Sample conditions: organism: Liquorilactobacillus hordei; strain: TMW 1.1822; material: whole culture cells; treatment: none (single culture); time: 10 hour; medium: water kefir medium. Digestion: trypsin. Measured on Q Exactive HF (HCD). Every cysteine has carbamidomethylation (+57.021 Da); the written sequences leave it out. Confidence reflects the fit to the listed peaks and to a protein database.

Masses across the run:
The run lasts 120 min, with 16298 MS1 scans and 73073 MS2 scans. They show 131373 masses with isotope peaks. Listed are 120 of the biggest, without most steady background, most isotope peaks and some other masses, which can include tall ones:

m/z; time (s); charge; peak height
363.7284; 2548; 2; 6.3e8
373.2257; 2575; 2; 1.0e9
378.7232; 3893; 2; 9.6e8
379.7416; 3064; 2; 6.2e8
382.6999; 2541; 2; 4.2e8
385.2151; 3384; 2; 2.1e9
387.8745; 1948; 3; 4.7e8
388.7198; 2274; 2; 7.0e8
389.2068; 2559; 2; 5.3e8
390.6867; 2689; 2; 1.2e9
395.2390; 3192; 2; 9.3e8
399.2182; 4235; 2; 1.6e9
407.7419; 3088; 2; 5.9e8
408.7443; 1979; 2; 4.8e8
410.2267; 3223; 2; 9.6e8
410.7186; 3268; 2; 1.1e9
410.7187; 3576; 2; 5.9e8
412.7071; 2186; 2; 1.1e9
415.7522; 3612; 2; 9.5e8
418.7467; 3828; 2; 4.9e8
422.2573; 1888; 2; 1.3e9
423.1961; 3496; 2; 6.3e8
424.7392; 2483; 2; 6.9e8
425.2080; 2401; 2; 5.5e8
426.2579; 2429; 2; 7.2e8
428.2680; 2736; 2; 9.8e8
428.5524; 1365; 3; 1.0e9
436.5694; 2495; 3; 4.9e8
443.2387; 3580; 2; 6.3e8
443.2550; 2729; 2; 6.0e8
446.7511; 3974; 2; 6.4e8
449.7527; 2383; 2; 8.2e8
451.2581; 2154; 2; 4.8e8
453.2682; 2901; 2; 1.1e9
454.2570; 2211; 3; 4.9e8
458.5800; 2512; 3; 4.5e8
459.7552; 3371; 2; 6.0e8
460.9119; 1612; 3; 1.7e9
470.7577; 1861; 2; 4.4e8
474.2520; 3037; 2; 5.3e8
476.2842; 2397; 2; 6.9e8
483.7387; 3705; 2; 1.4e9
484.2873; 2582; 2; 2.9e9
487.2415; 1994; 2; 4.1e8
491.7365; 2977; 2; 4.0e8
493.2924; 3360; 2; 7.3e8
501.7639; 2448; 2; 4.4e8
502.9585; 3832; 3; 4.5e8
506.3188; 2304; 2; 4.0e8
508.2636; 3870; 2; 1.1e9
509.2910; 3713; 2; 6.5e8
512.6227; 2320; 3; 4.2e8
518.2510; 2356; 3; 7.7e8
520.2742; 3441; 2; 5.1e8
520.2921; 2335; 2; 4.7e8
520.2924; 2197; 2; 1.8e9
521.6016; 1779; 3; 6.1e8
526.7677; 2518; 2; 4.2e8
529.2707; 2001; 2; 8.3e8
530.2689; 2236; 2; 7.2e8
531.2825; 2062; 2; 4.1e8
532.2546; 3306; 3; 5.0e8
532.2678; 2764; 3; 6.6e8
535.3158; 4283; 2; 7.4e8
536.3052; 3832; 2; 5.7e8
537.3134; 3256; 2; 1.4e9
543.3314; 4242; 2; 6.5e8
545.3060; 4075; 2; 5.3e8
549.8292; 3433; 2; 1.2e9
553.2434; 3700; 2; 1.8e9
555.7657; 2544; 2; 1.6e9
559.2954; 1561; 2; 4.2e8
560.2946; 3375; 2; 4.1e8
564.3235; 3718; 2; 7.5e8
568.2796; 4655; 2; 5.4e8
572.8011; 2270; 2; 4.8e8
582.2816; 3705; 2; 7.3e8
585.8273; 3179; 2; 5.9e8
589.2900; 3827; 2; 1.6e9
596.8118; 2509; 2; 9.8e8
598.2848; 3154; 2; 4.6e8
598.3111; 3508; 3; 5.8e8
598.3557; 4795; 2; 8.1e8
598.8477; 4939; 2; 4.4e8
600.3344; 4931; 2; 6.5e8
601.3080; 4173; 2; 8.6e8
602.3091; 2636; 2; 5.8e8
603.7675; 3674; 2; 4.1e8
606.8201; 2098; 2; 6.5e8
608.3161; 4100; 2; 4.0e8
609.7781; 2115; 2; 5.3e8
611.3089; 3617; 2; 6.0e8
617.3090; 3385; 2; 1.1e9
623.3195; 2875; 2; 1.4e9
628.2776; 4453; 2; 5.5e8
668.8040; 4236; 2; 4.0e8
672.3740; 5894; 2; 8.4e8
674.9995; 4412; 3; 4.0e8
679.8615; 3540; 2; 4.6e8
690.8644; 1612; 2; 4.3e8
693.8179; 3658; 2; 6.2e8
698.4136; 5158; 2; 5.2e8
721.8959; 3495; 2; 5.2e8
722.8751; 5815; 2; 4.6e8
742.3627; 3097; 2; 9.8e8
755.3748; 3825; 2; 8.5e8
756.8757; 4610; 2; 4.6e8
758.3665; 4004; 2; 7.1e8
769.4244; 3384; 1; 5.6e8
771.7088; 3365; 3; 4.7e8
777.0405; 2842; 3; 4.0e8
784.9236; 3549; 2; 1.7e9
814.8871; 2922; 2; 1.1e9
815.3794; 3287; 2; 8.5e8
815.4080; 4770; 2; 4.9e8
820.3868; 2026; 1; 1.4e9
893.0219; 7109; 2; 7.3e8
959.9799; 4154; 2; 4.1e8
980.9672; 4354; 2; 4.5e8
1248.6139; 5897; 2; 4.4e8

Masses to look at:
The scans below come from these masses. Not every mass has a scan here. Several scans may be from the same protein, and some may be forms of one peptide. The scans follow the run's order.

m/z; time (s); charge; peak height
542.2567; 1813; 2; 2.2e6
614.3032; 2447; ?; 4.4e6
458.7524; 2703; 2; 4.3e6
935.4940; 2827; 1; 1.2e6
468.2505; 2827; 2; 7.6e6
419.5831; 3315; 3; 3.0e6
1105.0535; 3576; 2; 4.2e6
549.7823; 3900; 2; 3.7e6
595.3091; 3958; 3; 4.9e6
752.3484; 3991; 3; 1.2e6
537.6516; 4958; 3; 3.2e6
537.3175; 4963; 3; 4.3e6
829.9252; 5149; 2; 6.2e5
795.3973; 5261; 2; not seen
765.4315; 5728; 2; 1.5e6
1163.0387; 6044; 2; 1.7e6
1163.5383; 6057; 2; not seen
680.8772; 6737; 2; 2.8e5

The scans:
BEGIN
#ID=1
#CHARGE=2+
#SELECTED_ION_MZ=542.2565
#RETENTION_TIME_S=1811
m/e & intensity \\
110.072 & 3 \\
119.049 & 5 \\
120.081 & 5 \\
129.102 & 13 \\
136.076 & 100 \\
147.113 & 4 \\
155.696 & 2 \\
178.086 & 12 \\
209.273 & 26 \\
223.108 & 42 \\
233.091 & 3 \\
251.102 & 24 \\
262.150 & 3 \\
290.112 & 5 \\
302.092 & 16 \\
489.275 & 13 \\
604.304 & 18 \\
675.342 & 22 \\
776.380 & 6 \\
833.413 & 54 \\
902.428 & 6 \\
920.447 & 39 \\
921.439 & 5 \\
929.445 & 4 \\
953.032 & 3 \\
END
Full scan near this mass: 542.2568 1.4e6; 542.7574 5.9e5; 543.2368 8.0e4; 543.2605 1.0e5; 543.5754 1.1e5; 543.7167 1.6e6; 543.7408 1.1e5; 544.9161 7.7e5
Peak annotations: 262.15 -> y2 +SR, 489.28 -> y4 +NL, 604.30 -> y5 +D, 675.34 -> y6 +A, 776.38 -> y7 +T, 833.41 -> y8 +G, 920.45 -> y9 +S, 251.10 -> b2 +YS, 902.43 -> y9-H2O, 233.09 -> b2-H2O, 290.11 -> b3-H2O, 223.11 -> a2, 136.08 -> immonium Y
Peptide call: YSGTADNLSR (secure, 99%)

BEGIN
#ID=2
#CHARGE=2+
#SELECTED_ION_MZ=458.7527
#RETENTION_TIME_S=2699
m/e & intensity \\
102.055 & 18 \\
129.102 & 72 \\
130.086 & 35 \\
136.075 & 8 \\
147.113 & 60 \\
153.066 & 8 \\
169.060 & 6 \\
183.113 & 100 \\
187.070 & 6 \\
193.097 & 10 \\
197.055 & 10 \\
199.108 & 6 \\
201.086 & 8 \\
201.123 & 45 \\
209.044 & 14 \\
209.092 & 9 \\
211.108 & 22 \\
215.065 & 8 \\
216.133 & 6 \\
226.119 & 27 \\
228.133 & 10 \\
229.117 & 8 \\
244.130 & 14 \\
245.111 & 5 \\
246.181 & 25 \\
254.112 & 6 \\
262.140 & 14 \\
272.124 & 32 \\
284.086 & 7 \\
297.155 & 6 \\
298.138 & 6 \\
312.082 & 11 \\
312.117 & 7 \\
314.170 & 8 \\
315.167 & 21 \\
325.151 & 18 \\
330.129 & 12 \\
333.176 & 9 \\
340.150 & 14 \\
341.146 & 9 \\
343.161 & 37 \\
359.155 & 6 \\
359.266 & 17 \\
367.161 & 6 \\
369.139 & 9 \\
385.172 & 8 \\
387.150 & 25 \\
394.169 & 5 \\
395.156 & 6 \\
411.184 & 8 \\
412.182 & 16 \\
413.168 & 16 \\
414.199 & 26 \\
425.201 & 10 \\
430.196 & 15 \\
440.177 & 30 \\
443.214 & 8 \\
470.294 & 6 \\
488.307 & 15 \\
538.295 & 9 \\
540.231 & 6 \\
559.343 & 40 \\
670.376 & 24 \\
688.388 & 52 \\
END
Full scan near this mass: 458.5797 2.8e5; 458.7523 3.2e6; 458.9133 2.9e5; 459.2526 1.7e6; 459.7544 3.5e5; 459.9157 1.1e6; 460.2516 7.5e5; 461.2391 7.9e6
Peak annotations: 147.11 -> y1 +K, 246.18 -> y2 +V, 359.27 -> y3 +L, 488.31 -> y4 +E, 559.34 -> y5 +A, 688.39 -> y6 +E, 229.12 -> b2 +EV, 129.10 -> y1-H2O, 130.09 -> y1-NH3, 470.29 -> y4-H2O, 670.38 -> y6-H2O, 211.11 -> b2-H2O, 340.15 -> b3-H2O, 411.18 -> b4-H2O, 540.23 -> b5-H2O, 102.06 -> a1, 201.12 -> a2, 312.12 -> int EAE-H2O, 314.17 -> int AEL, 330.13 -> int EAE, 443.21 -> int EAEL
Peptide call: EVEAELVK (secure, 99%)

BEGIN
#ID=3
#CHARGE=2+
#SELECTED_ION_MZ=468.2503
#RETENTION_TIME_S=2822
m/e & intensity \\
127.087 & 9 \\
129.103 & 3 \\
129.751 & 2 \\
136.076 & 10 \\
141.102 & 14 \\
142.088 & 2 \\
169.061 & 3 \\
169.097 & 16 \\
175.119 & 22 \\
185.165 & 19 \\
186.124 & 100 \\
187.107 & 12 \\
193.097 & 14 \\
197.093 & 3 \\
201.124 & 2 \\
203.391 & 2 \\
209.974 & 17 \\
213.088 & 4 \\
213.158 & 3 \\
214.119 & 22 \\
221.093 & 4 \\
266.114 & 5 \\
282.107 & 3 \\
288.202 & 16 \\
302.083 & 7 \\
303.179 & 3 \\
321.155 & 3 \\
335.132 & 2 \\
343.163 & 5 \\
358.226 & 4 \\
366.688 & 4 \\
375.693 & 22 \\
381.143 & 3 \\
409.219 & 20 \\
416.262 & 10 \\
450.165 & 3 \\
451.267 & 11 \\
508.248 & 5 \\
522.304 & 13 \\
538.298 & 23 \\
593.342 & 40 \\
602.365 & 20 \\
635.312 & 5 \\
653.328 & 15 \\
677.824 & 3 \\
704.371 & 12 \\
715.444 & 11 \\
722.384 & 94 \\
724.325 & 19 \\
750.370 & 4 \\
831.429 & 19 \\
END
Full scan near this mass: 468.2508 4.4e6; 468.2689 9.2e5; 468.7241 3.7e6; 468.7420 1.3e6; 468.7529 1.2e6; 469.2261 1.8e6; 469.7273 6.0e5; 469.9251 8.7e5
Peak annotations: 175.12 -> y1 +R, 409.22 -> y3 +AY, 522.30 -> y4 +I, 593.34 -> y5 +A, 722.38 -> y6 +E, 214.12 -> b2 +NV, 343.16 -> b3 +E, 321.16 -> y2-NH3, 704.37 -> y6-H2O, 197.09 -> b2-NH3, 186.12 -> a2, 136.08 -> immonium Y
Peptide call: NVEAIAYR (secure, 99%)

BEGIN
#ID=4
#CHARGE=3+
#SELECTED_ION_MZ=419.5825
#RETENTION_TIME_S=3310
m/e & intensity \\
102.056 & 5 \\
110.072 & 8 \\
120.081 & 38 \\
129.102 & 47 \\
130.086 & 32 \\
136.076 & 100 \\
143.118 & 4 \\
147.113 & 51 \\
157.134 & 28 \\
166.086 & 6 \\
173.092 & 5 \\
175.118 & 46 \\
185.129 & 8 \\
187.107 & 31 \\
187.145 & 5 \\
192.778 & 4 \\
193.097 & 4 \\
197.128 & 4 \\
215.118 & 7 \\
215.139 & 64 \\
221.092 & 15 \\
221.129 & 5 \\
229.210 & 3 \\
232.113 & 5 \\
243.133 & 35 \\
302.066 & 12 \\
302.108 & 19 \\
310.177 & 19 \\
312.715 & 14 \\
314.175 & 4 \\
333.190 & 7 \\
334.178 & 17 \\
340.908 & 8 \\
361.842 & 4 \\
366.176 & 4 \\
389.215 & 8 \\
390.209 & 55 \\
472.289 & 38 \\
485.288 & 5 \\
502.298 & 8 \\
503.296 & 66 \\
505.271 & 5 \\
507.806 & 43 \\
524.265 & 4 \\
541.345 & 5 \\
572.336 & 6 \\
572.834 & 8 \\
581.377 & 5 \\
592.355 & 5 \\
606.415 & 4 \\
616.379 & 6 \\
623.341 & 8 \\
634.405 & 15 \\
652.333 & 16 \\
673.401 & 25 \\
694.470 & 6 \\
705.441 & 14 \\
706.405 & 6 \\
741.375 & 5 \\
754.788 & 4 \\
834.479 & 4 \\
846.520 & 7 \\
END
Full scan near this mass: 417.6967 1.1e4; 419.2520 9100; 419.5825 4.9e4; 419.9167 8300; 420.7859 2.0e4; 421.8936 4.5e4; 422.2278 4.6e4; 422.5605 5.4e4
Peak annotations: 147.11 -> y1 +K, 310.18 -> y2 +Y, 846.52 -> y7, 472.29 -> y8^2 +P, 507.81 -> y9^2 +A, 572.34 -> y10^2 +E, 243.13 -> b2 +LE, 314.18 -> b3 +A, 834.48 -> b8, 129.10 -> y1-H2O, 130.09 -> y1-NH3, 616.38 -> y5-NH3, 215.14 -> a2, 634.41 -> int PGRPIL, 102.06 -> immonium E, 136.08 -> immonium Y, 572.83 -> y10^2 isotope
Peptide call: LEAPGRPILYK (secure, 99%)
Likely interfering peptide: YGILGTGR (2+), giving 175.12 -> y1, 221.09 -> b2, 333.19 -> y3, 334.18 -> b3, 390.21 -> y4, 503.30 -> y5, 673.40 -> y7

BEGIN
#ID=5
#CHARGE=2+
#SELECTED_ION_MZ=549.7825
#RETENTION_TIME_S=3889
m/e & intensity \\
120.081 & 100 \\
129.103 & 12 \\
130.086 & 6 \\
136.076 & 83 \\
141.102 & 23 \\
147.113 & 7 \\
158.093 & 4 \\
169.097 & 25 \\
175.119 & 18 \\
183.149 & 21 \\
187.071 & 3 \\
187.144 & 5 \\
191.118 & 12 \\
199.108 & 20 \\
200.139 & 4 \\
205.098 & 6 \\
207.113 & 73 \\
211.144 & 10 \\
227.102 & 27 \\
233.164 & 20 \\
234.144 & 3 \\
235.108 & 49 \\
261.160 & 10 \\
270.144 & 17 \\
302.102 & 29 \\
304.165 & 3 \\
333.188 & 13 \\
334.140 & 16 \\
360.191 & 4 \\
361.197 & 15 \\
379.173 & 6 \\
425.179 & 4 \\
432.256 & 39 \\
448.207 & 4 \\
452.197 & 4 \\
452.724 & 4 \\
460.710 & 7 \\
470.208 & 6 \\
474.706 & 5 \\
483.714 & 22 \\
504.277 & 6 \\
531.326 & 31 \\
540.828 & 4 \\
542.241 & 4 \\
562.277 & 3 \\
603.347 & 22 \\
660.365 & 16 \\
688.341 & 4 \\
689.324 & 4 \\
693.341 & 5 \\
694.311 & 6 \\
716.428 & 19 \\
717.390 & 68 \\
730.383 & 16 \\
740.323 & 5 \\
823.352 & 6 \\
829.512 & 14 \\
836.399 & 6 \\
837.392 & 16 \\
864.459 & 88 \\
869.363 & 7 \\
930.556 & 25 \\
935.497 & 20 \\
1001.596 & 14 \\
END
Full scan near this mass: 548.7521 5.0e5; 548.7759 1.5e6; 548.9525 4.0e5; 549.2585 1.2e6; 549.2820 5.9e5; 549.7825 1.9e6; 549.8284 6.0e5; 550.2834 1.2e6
Peak annotations: 175.12 -> y1 +R, 333.19 -> y3 +AS, 432.26 -> y4 +V, 531.33 -> y5 +V, 660.37 -> y6 +E, 717.39 -> y7 +G, 864.46 -> y8 +F, 935.50 -> y9 +A, 235.11 -> b2 +YA, 158.09 -> y1-NH3, 207.11 -> a2, 187.07 -> int GE, 205.10 -> int FG, 334.14 -> int FGE, 120.08 -> immonium F, 136.08 -> immonium Y
Peptide call: YAFGEVVASR (secure, 99%)

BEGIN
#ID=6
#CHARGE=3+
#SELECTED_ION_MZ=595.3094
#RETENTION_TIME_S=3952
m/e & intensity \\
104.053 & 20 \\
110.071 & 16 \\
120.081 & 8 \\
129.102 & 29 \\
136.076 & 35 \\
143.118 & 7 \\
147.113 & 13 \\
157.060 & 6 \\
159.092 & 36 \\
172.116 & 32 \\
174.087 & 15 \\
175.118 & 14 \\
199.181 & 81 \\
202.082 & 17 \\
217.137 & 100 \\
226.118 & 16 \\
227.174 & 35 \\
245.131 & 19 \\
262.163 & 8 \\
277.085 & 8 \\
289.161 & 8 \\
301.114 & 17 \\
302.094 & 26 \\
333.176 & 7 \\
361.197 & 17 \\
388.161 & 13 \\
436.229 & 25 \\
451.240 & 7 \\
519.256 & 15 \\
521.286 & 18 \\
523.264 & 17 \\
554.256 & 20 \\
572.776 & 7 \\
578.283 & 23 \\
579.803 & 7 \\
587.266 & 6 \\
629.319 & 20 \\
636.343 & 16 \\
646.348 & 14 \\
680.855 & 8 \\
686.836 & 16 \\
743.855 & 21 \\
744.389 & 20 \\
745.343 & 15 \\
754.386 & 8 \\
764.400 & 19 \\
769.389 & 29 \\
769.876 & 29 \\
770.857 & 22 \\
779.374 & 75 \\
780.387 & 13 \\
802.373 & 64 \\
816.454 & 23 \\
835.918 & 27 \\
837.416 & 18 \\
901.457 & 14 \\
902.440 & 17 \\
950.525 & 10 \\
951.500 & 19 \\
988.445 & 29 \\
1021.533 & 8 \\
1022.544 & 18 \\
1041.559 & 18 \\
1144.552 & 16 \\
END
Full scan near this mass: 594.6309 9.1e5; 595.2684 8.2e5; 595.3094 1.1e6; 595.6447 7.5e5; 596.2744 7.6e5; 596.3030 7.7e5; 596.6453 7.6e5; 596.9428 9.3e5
Peak annotations: 175.12 -> y1 +R, 289.16 -> y3 +GG, 436.23 -> y4 +F, 636.34 -> y6 +TV, 764.40 -> y7 +Q, 901.46 -> y8 +H, 451.24 -> y8^2, 1144.55 -> y10 +NE, 572.78 -> y10^2, 629.32 -> y11^2 +L, 686.84 -> y12^2 +D, 743.86 -> y13^2 +N, 779.37 -> y14^2 +A, 835.92 -> y15^2 +L, 227.17 -> b2 +IL, 770.86 -> y14-NH3^2, 199.18 -> a2, 301.11 -> int AND, 110.07 -> immonium H, 120.08 -> immonium F
Peptide call: ILANDLNEHQTVFGGR (secure, 99%)

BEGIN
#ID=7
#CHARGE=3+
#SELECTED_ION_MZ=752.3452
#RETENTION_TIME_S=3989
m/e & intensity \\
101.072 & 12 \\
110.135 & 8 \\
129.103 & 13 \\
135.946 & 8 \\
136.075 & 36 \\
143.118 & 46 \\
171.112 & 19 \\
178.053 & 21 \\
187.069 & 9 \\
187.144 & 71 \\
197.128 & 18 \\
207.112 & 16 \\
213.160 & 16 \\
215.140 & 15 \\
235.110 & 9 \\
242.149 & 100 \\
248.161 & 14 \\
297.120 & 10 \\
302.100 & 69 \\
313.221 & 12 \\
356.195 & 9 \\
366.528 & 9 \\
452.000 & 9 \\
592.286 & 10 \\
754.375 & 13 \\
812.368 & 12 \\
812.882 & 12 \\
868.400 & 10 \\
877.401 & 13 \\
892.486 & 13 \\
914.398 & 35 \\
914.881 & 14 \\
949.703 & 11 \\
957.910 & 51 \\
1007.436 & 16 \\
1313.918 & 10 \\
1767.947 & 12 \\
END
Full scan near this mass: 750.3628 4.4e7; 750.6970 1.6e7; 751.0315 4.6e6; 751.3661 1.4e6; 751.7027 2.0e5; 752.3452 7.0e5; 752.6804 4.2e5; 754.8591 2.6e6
Peak annotations: 248.16 -> y2 +TK, 914.40 -> y15^2, 957.91 -> y16^2 +S, 1007.44 -> y17^2 +V, 242.15 -> b3 +GAL, 129.10 -> y1-H2O, 101.07 -> a2, 136.08 -> immonium Y
Peptide call: GALVSGFAYENEDHEM[+15.9949]QITK (uncertain, 60%) or another sequence or form (uncertain, 40%)

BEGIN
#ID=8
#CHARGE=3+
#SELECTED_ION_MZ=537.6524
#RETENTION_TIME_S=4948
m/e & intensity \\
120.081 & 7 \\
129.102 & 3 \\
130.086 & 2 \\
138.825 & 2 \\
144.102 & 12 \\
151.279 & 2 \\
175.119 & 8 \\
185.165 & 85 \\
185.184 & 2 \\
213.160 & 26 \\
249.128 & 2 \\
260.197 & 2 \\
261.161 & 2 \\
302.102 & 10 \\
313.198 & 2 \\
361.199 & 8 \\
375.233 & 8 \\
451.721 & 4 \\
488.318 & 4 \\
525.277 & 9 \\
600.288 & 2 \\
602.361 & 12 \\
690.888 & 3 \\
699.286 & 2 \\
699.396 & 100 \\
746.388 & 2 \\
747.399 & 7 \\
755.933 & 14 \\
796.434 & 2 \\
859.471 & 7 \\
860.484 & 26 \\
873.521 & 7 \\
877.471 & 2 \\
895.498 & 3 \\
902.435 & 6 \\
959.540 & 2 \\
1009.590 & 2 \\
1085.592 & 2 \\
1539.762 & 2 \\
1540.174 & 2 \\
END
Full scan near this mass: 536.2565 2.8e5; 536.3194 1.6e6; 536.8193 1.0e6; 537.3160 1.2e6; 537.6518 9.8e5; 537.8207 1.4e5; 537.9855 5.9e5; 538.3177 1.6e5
Peak annotations: 175.12 -> y1 +R, 375.23 -> y3 +SL, 488.32 -> y4 +L, 602.36 -> y5 +N, 873.52 -> y8 +GTL, 1085.59 -> y10 +PD, 699.40 -> y13^2 +GVR, 755.93 -> y14^2 +I, 213.16 -> b2 +VI, 895.50 -> b9, 690.89 -> y13-NH3^2, 185.17 -> a2, 313.20 -> int GVR
Peptide call: VIGVRPDGTLNLSLR at M+1 (secure, 99%)

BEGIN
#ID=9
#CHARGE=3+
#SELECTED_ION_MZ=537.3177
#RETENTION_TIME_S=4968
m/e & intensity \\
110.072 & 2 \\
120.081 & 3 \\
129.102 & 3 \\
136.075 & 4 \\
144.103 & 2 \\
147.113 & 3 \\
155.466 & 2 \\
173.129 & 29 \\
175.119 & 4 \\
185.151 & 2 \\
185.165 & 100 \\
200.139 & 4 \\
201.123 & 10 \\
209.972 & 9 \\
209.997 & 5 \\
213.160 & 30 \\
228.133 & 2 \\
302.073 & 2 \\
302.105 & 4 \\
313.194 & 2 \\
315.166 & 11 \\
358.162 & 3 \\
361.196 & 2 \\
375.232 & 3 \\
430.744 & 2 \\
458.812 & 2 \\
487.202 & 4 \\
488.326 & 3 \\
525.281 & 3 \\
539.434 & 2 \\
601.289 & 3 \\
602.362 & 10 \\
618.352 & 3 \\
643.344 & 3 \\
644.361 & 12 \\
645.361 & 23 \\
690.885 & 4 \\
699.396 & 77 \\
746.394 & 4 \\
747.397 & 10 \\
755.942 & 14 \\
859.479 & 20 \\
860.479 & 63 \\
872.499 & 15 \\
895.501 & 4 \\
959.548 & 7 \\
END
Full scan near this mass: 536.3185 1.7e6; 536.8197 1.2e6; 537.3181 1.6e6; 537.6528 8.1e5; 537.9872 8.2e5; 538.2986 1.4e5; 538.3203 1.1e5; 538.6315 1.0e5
Peak annotations: 175.12 -> y1 +R, 375.23 -> y3 +SL, 488.33 -> y4 +L, 602.36 -> y5 +N, 699.40 -> y13^2, 755.94 -> y14^2 +I, 213.16 -> b2 +VI, 895.50 -> b9, 618.35 -> b12^2 +LNL, 690.89 -> y13-NH3^2, 185.17 -> a2, 173.13 -> int LS-CO, 200.14 -> int LN-CO, 201.12 -> int LS, 228.13 -> int LN, 315.17 -> int NLS
Peptide call: VIGVRPDGTLNLSLR (secure, 99%)

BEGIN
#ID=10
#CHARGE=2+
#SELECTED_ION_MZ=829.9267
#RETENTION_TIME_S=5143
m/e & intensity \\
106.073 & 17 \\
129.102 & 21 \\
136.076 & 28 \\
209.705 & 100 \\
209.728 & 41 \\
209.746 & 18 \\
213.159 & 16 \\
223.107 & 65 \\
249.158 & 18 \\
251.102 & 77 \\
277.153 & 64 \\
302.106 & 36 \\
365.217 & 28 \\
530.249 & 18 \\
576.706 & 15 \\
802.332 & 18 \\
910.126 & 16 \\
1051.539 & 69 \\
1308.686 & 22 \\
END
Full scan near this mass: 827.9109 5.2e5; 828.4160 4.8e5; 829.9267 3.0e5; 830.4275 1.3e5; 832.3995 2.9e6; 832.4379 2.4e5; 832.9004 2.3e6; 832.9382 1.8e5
Peak annotations: 365.22 -> y3 +FAK, 1051.54 -> y10, 1308.69 -> y13 +SGI, 251.10 -> b2 +SY, 129.10 -> y1-H2O, 223.11 -> a2, 136.08 -> immonium Y
Peptide call: SYVSGIGNSSIEVFAK at M+1 (probable, 90%)

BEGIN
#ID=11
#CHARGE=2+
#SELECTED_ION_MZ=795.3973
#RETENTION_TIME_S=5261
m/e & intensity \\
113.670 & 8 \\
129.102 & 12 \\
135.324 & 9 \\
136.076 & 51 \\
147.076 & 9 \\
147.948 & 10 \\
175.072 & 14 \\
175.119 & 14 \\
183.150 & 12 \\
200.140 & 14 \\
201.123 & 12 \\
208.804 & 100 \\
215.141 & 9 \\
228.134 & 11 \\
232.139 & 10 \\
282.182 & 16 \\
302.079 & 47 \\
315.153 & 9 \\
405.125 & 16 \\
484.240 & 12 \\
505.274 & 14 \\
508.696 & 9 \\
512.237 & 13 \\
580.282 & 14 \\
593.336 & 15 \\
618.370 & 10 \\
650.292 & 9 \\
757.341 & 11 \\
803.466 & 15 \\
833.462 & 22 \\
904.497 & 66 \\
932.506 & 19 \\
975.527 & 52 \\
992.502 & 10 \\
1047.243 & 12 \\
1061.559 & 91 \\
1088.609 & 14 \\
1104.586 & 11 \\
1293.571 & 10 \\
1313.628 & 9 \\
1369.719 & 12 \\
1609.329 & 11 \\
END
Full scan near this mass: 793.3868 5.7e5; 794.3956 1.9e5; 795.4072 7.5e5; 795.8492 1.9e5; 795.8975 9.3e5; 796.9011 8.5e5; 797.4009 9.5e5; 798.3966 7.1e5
Peak annotations: 505.27 -> y4, 618.37 -> y5 +I, 833.46 -> y7 +SQ, 904.50 -> y8 +A, 975.53 -> y9 +A, 1088.61 -> y10 +L, 593.34 -> y11^2 +P, 175.07 -> b2 +SS, 405.13 -> b4 +DD, 757.34 -> b8, 129.10 -> y1-H2O, 147.08 -> a2, 282.18 -> int PLA
Peptide call: SSDDPLAASQIMNLK (secure, 99%)

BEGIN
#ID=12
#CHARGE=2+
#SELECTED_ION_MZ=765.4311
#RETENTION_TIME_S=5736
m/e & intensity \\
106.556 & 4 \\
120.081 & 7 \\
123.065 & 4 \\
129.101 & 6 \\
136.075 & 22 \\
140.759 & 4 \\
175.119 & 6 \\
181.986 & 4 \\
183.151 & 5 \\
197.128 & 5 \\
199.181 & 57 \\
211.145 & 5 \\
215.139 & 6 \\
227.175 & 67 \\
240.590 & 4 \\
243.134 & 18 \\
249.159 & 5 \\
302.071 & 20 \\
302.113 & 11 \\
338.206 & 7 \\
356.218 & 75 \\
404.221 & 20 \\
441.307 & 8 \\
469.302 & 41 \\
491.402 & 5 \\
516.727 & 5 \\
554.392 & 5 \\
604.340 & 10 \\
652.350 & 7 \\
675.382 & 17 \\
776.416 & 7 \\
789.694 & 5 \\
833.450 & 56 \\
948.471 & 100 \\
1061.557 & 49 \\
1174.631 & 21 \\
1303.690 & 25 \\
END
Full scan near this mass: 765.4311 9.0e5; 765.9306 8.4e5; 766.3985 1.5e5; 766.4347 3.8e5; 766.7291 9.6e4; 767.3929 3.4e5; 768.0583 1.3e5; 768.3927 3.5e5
Peak annotations: 175.12 -> y1 +R, 404.22 -> y4 +SAA, 604.34 -> y6 +SI, 675.38 -> y7 +A, 776.42 -> y8 +T, 833.45 -> y9 +G, 948.47 -> y10 +D, 1061.56 -> y11 +L, 1174.63 -> y12 +L, 1303.69 -> y13 +E, 652.35 -> y13^2, 227.18 -> b2 +LL, 356.22 -> b3 +E, 469.30 -> b4 +L, 338.21 -> b3-H2O, 199.18 -> a2, 441.31 -> a4, 215.14 -> int LE-CO, 243.13 -> int LE
Peptide call: LLELLDGTASISAAR (secure, 99%)

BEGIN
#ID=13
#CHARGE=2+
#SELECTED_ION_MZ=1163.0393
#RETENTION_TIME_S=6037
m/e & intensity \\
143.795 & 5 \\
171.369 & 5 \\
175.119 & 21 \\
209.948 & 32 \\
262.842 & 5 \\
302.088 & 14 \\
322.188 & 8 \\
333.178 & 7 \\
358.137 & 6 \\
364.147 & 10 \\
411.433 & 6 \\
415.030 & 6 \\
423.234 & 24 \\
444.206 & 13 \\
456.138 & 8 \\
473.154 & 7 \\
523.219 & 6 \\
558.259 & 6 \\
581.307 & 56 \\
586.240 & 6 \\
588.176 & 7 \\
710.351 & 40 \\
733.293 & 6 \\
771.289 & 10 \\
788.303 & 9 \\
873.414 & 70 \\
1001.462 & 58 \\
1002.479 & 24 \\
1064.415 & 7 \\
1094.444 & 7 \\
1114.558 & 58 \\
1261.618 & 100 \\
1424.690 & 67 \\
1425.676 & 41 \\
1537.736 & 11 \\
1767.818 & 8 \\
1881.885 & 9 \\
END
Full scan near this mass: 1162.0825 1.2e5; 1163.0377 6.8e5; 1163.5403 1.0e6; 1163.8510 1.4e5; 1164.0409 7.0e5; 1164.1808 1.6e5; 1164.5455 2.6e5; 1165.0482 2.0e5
Peak annotations: 175.12 -> y1 +R, 322.19 -> y2 +F, 423.23 -> y3 +T, 581.31 -> y5 +GT, 710.35 -> y6 +E, 873.41 -> y7 +Y, 1001.46 -> y8 +Q, 1114.56 -> y9 +L, 1261.62 -> y10 +F, 1424.69 -> y11 +Y, 1767.82 -> y14 +DDL, 1881.89 -> y15 +N, 444.21 -> b4, 558.26 -> b5 +N, 788.30 -> b7 +DD, 771.29 -> b7-NH3, 358.14 -> int DQN
Peptide call: VTDQNDDLYFLQYEGTTFR (secure, 99%)

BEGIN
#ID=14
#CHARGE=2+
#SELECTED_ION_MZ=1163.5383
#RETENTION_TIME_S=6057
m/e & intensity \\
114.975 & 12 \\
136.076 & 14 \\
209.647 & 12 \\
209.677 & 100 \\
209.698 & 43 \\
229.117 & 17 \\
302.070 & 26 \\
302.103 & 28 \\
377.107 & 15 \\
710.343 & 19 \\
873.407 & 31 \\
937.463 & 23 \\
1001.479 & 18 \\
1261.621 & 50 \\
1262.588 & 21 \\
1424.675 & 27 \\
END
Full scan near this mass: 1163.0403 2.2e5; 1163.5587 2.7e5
Peak annotations: 710.34 -> y6, 873.41 -> y7 +Y, 1001.48 -> y8 +Q, 1261.62 -> y10 +FL, 1424.68 -> y11 +Y, 136.08 -> immonium Y
Peptide call: VTDQNDDLYFLQYEGTTFR at M+1 (probable, 90%)

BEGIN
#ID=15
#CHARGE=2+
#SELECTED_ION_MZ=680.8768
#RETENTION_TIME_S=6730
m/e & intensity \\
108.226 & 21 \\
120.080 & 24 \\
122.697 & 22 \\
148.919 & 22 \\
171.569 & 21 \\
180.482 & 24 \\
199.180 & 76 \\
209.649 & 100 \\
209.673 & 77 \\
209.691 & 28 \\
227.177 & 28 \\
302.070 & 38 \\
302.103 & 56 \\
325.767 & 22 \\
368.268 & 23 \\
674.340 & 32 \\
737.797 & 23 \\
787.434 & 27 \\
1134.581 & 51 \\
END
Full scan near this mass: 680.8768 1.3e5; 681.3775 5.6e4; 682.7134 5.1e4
Peak annotations: 674.34 -> y6, 787.43 -> y7 +L, 1134.58 -> y10 +AFE, 227.18 -> b2 +LL, 199.18 -> a2, 120.08 -> immonium F
Peptide call: LLAFELIEEAGR (favoured, 75%) or another sequence or form (outside chance, 25%)

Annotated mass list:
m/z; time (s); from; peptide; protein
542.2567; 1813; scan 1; YSGTADNLSR; Flagellar hook-associated protein 3 (A0A3S6QWM9)
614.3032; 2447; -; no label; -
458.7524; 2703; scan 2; EVEAELVK; DNA-binding protein (A0A3S6QQ97)
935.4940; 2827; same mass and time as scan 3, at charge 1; NVEAIAYR; DNA-binding protein (A0A3S6QQ97)
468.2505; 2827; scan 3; NVEAIAYR; DNA-binding protein (A0A3S6QQ97)
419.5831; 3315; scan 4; LEAPGRPILYK; scpB
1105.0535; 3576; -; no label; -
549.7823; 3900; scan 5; YAFGEVVASR; DNA-binding protein (A0A3S6QQ97)
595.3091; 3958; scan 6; ILANDLNEHQTVFGGR; Acyl-CoA thioesterase (A0A3Q8CBS5)
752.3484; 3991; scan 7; GALVSGFAYENEDHEM[+15.9949]QITK (uncertain); DNA-binding protein (A0A3S6QQ97), if the peptide is right
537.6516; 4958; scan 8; VIGVRPDGTLNLSLR at M+1; DNA-binding protein (A0A3S6QQ97)
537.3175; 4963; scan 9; VIGVRPDGTLNLSLR; DNA-binding protein (A0A3S6QQ97)
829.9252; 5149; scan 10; SYVSGIGNSSIEVFAK at M+1; Acyl-CoA thioesterase (A0A3Q8CBS5)
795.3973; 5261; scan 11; SSDDPLAASQIMNLK; Flagellar hook-associated protein 3 (A0A3S6QWM9)
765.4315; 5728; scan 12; LLELLDGTASISAAR; Acyl-CoA thioesterase (A0A3Q8CBS5)
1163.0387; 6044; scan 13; VTDQNDDLYFLQYEGTTFR; DNA-binding protein (A0A3S6QQ97)
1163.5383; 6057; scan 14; VTDQNDDLYFLQYEGTTFR at M+1; DNA-binding protein (A0A3S6QQ97)
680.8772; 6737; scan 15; LLAFELIEEAGR (uncertain); scpB, if the peptide is right

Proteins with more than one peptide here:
- Scans 1 and 11: 2 peptides of Flagellar hook-associated protein 3 (BSQ49_10840, A0A3S6QWM9, Liquorilactobacillus hordei). These scans cover residues 39-53 and 160-169 of its 307 residues.
- Scans 2, 3, 5, 8, 9, 13 and 14: 5 peptides of DNA-binding protein (BSQ49_06435, A0A3S6QQ97, Liquorilactobacillus hordei). These scans cover residues 15-33, 38-45, 75-84, 158-165 and 202-216 of its 288 residues. Scan 7 may belong here too.
- Scans 6, 10 and 12: 3 peptides of Acyl-CoA thioesterase (BSQ49_00080, A0A3Q8CBS5, Liquorilactobacillus hordei). These scans cover residues 20-50 and 80-95 of its 166 residues.